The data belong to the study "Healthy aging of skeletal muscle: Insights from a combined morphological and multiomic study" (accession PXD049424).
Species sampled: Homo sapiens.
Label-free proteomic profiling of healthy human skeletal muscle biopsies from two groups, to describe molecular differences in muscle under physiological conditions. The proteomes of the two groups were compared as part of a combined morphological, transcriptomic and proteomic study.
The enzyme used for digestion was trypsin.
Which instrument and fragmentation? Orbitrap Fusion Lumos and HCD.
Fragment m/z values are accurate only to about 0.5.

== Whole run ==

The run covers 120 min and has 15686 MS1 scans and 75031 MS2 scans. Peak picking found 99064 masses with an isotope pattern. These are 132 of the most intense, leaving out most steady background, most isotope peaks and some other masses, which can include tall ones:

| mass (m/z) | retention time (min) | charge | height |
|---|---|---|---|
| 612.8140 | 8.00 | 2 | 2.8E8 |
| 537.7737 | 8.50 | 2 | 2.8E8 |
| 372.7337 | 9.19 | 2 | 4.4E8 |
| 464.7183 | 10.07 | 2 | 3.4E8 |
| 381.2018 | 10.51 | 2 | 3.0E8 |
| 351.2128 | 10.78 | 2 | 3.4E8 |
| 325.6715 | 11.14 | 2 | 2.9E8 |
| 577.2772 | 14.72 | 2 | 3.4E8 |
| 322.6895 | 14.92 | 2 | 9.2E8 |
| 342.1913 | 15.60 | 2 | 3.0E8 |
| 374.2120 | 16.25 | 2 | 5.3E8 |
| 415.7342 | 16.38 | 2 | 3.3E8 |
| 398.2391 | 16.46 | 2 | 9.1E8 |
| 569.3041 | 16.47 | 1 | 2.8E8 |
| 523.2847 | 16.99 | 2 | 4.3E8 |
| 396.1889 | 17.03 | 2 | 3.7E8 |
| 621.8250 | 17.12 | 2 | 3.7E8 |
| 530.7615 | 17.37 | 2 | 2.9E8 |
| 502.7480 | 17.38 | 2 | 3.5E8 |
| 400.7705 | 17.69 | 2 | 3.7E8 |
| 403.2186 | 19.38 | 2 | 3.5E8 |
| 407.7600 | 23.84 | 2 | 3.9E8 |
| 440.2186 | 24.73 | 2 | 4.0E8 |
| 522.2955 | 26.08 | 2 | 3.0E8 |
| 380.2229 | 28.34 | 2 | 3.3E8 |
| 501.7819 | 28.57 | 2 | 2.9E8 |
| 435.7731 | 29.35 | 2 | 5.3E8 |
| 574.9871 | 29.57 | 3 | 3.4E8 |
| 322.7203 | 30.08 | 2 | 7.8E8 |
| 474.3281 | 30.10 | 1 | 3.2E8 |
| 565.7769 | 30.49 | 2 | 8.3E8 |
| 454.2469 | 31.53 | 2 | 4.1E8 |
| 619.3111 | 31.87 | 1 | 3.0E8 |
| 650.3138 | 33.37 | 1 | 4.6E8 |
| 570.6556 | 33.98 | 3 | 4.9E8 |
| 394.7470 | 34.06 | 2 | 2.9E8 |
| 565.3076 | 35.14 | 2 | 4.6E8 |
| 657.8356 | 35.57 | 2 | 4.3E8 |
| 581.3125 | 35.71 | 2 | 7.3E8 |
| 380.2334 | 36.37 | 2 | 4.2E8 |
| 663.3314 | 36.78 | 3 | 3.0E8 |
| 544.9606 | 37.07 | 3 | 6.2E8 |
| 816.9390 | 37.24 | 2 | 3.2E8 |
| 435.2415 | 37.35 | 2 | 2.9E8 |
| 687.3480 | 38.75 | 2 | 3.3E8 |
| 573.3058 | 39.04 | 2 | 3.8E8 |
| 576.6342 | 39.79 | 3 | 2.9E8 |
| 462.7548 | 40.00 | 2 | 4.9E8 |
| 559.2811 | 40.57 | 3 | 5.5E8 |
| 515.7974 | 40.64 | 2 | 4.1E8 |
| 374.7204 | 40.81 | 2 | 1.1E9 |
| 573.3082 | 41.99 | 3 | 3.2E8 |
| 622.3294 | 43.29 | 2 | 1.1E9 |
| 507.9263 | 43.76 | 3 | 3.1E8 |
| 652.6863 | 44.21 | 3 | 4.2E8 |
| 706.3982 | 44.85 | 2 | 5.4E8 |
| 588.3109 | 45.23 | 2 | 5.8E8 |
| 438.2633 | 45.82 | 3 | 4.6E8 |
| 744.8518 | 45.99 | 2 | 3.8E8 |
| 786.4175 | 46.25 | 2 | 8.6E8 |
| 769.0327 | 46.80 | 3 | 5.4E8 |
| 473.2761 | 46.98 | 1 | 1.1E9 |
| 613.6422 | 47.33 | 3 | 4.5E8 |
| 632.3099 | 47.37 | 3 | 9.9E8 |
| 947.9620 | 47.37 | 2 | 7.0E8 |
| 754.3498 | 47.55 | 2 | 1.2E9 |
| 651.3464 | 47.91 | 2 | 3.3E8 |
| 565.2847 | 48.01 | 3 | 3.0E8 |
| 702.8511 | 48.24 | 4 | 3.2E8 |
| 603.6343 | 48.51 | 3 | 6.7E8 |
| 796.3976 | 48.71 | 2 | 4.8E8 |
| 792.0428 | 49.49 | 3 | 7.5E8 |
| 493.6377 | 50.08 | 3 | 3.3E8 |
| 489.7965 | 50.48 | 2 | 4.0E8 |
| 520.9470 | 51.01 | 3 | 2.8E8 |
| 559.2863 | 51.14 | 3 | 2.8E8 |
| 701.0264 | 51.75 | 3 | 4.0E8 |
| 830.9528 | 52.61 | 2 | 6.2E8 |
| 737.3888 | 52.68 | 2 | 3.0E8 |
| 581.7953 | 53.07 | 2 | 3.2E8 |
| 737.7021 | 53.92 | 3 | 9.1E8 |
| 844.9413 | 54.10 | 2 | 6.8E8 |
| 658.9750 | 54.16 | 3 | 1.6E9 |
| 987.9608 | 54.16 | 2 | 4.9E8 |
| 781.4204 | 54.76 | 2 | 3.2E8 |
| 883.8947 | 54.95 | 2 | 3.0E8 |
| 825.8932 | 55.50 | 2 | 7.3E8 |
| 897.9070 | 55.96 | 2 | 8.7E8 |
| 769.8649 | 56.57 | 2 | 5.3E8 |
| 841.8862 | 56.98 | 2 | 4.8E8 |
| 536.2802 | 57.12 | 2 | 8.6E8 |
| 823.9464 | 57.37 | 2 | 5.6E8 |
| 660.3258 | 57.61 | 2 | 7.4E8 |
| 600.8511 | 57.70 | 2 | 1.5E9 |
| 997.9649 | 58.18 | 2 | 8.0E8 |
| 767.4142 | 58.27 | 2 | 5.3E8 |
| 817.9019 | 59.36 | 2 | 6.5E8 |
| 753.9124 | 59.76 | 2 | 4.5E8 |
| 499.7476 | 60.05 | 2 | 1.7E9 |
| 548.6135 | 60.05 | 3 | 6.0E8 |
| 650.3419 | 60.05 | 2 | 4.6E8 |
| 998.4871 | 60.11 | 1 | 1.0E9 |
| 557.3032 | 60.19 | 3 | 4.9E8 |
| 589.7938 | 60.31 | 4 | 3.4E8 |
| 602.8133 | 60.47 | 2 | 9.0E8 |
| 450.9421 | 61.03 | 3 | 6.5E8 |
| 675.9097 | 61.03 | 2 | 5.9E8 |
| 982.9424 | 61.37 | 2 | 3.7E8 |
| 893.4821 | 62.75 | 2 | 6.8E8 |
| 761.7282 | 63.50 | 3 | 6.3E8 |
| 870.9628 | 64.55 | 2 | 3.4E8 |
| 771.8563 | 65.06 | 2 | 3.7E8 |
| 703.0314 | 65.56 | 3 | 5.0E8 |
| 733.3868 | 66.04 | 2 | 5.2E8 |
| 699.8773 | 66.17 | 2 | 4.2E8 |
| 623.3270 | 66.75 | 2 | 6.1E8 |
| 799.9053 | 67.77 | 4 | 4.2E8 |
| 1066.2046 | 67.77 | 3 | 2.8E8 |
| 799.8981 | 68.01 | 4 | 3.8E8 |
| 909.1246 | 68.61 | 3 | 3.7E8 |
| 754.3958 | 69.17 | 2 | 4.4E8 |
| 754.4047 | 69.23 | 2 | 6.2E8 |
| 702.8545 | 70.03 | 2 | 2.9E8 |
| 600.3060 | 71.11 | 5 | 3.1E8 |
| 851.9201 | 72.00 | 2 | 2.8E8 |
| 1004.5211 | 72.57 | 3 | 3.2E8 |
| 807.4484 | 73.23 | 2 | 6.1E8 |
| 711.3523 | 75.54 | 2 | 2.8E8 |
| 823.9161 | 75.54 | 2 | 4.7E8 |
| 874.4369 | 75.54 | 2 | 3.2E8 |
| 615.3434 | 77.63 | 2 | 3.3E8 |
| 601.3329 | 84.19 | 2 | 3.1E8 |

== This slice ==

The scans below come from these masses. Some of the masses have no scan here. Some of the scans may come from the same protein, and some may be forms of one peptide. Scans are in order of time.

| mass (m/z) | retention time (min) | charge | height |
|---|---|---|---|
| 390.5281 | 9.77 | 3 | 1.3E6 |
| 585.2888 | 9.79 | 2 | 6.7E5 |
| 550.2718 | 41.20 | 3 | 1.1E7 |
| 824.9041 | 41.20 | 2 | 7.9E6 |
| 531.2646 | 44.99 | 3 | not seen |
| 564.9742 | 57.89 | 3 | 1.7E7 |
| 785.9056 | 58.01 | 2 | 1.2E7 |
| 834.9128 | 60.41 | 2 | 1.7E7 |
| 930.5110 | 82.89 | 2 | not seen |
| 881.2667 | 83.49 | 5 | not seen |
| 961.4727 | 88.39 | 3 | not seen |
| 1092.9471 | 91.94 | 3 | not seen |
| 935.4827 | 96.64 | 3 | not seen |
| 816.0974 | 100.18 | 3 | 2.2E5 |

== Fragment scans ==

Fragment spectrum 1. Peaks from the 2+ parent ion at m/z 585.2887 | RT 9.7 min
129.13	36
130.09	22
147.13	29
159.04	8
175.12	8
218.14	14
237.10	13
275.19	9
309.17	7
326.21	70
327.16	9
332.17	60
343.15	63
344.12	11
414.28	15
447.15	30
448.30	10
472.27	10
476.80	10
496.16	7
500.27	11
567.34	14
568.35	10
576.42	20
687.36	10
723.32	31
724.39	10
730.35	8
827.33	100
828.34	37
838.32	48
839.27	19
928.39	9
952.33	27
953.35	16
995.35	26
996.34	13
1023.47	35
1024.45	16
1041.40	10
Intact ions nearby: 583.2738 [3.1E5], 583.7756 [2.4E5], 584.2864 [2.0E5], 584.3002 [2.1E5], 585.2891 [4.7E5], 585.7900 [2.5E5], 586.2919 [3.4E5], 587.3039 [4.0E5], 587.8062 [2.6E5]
Assignment: WRPPADDGGAK, probability 99%
Protein: Titin (TTN, Q8WZ42)
Peak assignments:
129.13,y1-H2O
147.13,y1
218.14,y2
275.19,y3
326.21,b2-NH3
332.17,y4
343.15,b2
414.28,y9 2+
447.15,y5
448.30,y5 iso1
476.80,b9 2+
576.42,precursor-H2O 2+
723.32,b6
724.39,b6 iso1
730.35,y8
827.33,y9
828.34,y9 iso1
838.32,b7
839.27,b7 iso1
952.33,b9
953.35,b9 iso1
1023.47,b10
1024.45,b10 iso1

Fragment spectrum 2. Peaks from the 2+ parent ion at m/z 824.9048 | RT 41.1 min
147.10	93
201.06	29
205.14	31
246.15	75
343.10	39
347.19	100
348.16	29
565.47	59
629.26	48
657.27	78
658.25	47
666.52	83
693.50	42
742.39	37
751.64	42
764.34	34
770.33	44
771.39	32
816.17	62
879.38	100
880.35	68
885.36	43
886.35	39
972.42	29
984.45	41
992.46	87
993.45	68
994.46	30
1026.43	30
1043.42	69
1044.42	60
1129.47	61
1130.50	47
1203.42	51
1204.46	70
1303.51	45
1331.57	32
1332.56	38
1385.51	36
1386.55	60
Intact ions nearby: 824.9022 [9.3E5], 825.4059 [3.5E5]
Assignment: FGISDHIDSAC[+57.0215]VTVK, probability 99%
Protein: Titin (TTN, Q8WZ42)
Peak assignments:
147.10,y1
205.14,b2
246.15,y2
347.19,y3
565.47,y10 2+
629.26,a6
657.27,b6
666.52,y12 2+
764.34,y7
770.33,b7
816.17,precursor-H2O 2+
879.38,y8
880.35,y8 iso1
885.36,b8
972.42,b9
992.46,y9
993.45,y9 iso1
1026.43,b10-NH3
1043.42,b10
1129.47,y10
1130.50,y10 iso1
1203.42,b11
1331.57,y12

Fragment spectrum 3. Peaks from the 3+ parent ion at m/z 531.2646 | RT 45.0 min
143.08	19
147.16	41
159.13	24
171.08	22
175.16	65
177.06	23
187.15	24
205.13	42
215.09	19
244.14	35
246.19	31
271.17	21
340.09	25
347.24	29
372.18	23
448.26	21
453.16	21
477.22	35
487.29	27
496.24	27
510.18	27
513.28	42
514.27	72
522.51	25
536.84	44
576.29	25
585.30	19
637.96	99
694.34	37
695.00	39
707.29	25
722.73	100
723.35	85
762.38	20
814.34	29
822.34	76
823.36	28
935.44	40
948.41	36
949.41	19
Compared with scan 2, the neutral mass is about 57.02 Da lighter. Recurring here: that scan's b2, y1, y2 and y3. Shifted by that mass, divided by the ion's charge: scan 2's y7 to 707.29, y8 to 822.34, y9 to 935.44, y10 2+ to 536.84, y12 2+ to 637.96.
Assignment: FGISDHIDSACVTVK, probability 99%
Protein: Titin (TTN, Q8WZ42)
Peak assignments:
147.16,y1
177.06,a2
187.15,b2-H2O
205.13,b2
246.19,y2
347.24,y3
513.28,b10-H2O 2+
522.51,b10 2+
536.84,y10 2+
585.30,y11-H2O 2+
637.96,y12 2+
694.34,y13 2+
707.29,y7
722.73,y14 2+
822.34,y8
823.36,y8 iso1
935.44,y9

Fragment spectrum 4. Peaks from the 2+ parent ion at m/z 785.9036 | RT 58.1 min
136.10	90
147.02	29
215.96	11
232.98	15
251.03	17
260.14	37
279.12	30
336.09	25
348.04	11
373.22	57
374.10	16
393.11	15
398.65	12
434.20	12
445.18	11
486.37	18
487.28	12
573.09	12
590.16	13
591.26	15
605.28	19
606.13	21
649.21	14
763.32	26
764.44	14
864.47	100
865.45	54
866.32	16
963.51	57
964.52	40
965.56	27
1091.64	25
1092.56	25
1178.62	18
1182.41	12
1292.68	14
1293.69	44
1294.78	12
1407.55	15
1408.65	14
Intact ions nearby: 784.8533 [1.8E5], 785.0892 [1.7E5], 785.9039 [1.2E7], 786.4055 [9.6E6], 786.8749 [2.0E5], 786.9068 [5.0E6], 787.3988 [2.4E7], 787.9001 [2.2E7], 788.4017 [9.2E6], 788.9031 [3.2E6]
Assignment: YDGGSQVTNYILLK, probability 90%
Protein: Titin (TTN, Q8WZ42)
Peak assignments:
147.02,y1
251.03,a2
260.14,y2
279.12,b2
336.09,b3
373.22,y3
374.10,y3 iso1
393.11,b4
486.37,y4
590.16,b6-H2O
591.26,b6-NH3
763.32,y6
764.44,y6 iso1
864.47,y7
865.45,y7 iso1
963.51,y8
964.52,y8 iso1
1091.64,y9
1178.62,y10
1292.68,y12
1407.55,y13 or b13-NH3

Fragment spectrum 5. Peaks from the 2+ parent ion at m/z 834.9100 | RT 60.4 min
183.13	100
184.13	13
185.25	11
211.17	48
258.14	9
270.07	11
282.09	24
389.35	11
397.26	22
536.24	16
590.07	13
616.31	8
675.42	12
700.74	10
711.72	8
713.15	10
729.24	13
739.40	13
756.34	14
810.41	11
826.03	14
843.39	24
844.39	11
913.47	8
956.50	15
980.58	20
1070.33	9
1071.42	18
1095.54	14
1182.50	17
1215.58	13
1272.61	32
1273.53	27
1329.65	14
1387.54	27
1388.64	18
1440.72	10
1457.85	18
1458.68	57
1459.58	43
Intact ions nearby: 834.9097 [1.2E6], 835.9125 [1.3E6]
Assignment: PIADGGSDISGYFLEK, probability 99%
Protein: Titin (TTN, Q8WZ42)
Peak assignments:
183.13,a2
211.17,b2
258.14,y2-H2O
282.09,b3
389.35,y3
397.26,b4
536.24,y4
713.15,b8
739.40,y6-NH3
756.34,y6
826.03,precursor-H2O 2+
843.39,y7
844.39,y7 iso1
913.47,b10
956.50,y8
1071.42,y9
1215.58,y11
1272.61,y12
1273.53,y12 iso1
1387.54,y13
1388.64,y13 iso1
1440.72,y14-H2O
1458.68,y14
1459.58,y14 iso1

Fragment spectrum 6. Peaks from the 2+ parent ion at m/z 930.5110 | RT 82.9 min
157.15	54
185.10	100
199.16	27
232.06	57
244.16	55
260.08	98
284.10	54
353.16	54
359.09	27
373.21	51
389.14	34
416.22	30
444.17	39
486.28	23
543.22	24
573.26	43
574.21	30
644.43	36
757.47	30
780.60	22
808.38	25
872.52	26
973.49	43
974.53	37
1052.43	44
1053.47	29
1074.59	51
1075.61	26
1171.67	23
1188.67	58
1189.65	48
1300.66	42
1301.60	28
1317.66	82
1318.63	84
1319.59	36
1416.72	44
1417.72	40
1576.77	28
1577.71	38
Assignment: ALVC[+57.0215]VENTTDLASILIK, probability 99%
Protein: Titin (TTN, Q8WZ42)
Peak assignments:
157.15,a2
185.10,b2
260.08,y2
284.10,b3
373.21,y3
416.22,a4
444.17,b4
486.28,y4
543.22,b5
573.26,y5
644.43,y6
757.47,y7
872.52,y8
973.49,y9
1074.59,y10
1075.61,y10 iso1
1171.67,y11-NH3
1188.67,y11
1189.65,y11 iso1
1300.66,y12-NH3
1301.60,y12-NH3 iso1
1317.66,y12
1318.63,y12 iso1
1416.72,y13
1417.72,y13 iso1
1576.77,y14

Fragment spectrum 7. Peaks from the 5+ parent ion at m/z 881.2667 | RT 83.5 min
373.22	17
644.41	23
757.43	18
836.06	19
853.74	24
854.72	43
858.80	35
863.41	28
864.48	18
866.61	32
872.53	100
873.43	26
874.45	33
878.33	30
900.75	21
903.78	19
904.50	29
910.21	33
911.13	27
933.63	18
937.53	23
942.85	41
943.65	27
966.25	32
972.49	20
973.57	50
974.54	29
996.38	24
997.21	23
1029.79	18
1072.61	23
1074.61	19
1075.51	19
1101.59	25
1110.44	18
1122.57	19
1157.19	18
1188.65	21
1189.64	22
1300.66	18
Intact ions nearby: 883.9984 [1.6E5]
Relative to scan 6, the neutral mass is about 2542.29 Da heavier. Shared peaks include that scan's y3, y6, y7, y8, y9, y10 and y11.
Assignment: AGISGKPAPTIEWYKDDKELQTNALVC[+57.0215]VENTTDLASILIK, probability 90%
Protein: Titin (TTN, Q8WZ42)
Peak assignments:
373.22,y3
644.41,y6
757.43,y7
858.80,y23 3+
863.41,b10-NH3
864.48,b10-NH3 iso1
872.53,y8
873.43,y8 iso1
910.21,b25 3+
942.85,b26 3+
973.57,y9
974.54,y9 iso1
996.38,b27 3+
1074.61,y10
1110.44,b30 3+
1122.57,b12
1188.65,y11

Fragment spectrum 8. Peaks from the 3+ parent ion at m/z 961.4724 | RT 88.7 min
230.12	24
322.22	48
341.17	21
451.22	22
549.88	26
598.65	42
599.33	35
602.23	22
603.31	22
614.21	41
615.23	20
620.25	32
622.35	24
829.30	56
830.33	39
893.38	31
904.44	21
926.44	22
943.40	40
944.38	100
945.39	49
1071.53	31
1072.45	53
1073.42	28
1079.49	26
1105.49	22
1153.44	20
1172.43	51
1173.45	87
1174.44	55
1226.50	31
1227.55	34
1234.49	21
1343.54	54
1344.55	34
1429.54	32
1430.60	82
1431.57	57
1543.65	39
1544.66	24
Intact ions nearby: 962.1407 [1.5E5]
Assignment: ASFTNVTETQFIISGLTQN[+0.9840]SQYEFR, probability 30%; or ASFTNVTETQFIISGLTQ[+0.9840]NSQYEFR, probability 30%; or ASFTNVTETQFIISGLTQNSQ[+0.9840]YEFR, probability 15%; or ASFTNVTETQFIISGLTQNSQYEFR via the M+1 peak, probability 5%; or other, probability 20%
Protein: Titin (TTN, Q8WZ42)
Peak assignments, assuming the first:
322.22,y2
451.22,y3
602.23,b6-H2O
614.21,y4
615.23,y4 iso1
620.25,b6
829.30,y6
830.33,y6 iso1
926.44,y7-H2O
944.38,y7
945.39,y7 iso1
1072.45,y8
1073.42,y8 iso1
1079.49,b10
1173.45,y9
1174.44,y9 iso1
1226.50,b11
1343.54,y11
1344.55,y11 iso1
1430.60,y12
1431.57,y12 iso1
1543.65,y13
1544.66,y13 iso1

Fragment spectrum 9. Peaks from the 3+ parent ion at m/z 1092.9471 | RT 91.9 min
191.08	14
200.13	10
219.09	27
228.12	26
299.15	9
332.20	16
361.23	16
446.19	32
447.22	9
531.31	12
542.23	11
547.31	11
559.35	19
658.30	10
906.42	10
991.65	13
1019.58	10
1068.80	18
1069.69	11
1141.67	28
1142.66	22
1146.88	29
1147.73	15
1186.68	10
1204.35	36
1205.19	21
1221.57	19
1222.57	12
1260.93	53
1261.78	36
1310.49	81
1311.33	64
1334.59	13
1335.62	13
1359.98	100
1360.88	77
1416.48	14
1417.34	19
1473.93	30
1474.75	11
Assignment: AFINIVVLDRPGPPTGPVVISDITEESVTLK, probability 90%
Protein: Titin (TTN, Q8WZ42)
Peak assignments:
191.08,a2
219.09,b2
332.20,b3
361.23,y3
446.19,b4
447.22,b4 iso1
531.31,a5
542.23,b5-NH3
547.31,y5
559.35,b5
658.30,b6
906.42,y8
991.65,y19 2+
1019.58,y9
1068.80,y21 2+
1141.67,b10
1142.66,b10 iso1
1146.88,y22 2+
1204.35,y23 2+
1221.57,y11
1222.57,y11 iso1
1260.93,y24 2+
1310.49,y25 2+
1334.59,y12
1335.62,y12 iso1
1359.98,y26 2+
1416.48,y27 2+

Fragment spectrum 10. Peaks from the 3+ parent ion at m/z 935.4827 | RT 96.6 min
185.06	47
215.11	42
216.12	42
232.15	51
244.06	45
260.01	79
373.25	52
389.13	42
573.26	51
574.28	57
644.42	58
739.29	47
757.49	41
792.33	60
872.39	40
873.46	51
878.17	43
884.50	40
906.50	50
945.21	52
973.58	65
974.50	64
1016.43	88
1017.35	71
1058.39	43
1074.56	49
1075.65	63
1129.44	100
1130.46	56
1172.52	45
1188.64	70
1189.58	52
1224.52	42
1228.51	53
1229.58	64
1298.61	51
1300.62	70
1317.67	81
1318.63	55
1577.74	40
Compared with scan 6, this peptide measures about 944.42 Da heavier. Recurring here: scan 6's y5, y6, y7, y8, y9, y10, y11 and y12. Moved by the same mass: that scan's b2 to 1129.44 (b10 here), b3 to 1228.51 (b11 here).
Assignment: DDKELQTN[+0.9840]ALVC[+57.0215]VENTTDLASILIK, probability 65%; or DDKELQ[+0.9840]TNALVC[+57.0215]VENTTDLASILIK, probability 25%
The peaks do not settle the modification site.
Protein: Titin (TTN, Q8WZ42)
Peak assignments, assuming the first:
260.01,y2
373.25,y3
573.26,y5
644.42,y6
757.49,y7
872.39,y8
973.58,y9
1016.43,b9
1017.35,b9 iso1
1074.56,y10
1129.44,b10
1130.46,b10 iso1
1188.64,y11
1189.58,y11 iso1
1228.51,b11
1317.67,y12
1318.63,y12 iso1

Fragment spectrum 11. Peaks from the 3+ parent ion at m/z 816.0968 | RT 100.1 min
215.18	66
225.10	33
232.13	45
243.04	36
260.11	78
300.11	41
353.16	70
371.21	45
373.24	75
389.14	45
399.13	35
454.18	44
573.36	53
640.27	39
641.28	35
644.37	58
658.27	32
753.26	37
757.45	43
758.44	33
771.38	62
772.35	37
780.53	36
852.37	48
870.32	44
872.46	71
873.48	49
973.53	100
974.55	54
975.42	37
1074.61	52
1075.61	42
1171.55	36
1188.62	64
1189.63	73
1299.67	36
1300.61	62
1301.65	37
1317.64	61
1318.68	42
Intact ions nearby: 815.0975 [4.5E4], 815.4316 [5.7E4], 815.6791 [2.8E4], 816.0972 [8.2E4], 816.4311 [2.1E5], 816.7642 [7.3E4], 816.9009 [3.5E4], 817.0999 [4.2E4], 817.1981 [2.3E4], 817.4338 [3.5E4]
Against scan 6, this peptide measures about 586.26 Da heavier. The peaks in common include that scan's y5, y6, y7, y8, y9, y10, y11 and y12. Moved by the same mass: scan 6's b2 to 771.38 (b7 here), b3 to 870.32 (b8 here).
Assignment: ELQTN[+0.9840]ALVC[+57.0215]VENTTDLASILIK, probability 95%
Protein: Titin (TTN, Q8WZ42)
Peak assignments:
225.10,b2-H2O
243.04,b2
260.11,y2
353.16,b3-H2O
371.21,b3
373.24,y3
454.18,b4-H2O
573.36,y5
640.27,b6-H2O
644.37,y6
658.27,b6
757.45,y7
771.38,b7
772.35,b7 iso1
852.37,b8-H2O
870.32,b8
872.46,y8
873.48,y8 iso1
973.53,y9
974.55,y9 iso1
1074.61,y10
1075.61,y10 iso1
1188.62,y11
1317.64,y12
1318.68,y12 iso1

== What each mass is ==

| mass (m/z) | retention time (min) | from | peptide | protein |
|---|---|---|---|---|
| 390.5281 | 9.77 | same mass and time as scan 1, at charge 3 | WRPPADDGGAK | TTN |
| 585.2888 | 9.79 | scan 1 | WRPPADDGGAK | TTN |
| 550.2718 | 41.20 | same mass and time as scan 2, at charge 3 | FGISDHIDSAC[+57.0215]VTVK | TTN |
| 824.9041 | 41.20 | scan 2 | FGISDHIDSAC[+57.0215]VTVK | TTN |
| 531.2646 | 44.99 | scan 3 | FGISDHIDSACVTVK | TTN |
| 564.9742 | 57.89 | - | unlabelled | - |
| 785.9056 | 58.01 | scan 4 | YDGGSQVTNYILLK | TTN |
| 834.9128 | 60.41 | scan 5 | PIADGGSDISGYFLEK | TTN |
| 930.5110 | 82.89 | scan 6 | ALVC[+57.0215]VENTTDLASILIK | TTN |
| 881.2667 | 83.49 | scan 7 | AGISGKPAPTIEWYKDDKELQTNALVC[+57.0215]VENTTDLASILIK | TTN |
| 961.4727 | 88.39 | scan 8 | ASFTNVTETQFIISGLTQN[+0.9840]SQYEFR (modification uncertain) | TTN |
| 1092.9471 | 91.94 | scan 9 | AFINIVVLDRPGPPTGPVVISDITEESVTLK | TTN |
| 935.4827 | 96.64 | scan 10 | DDKELQTN[+0.9840]ALVC[+57.0215]VENTTDLASILIK (site uncertain) | TTN |
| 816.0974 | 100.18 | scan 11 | ELQTN[+0.9840]ALVC[+57.0215]VENTTDLASILIK | TTN |

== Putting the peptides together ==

- Scans 1, 2, 3, 4, 5, 6, 7, 8, 9, 10 and 11: 10 peptides of Titin (TTN, Q8WZ42). These scans cover residues 27487-27517, 27523-27536, 27577-27591, 27744-27768, 27821-27860, 27914-27924 and 28016-28031 of its 34350 residues.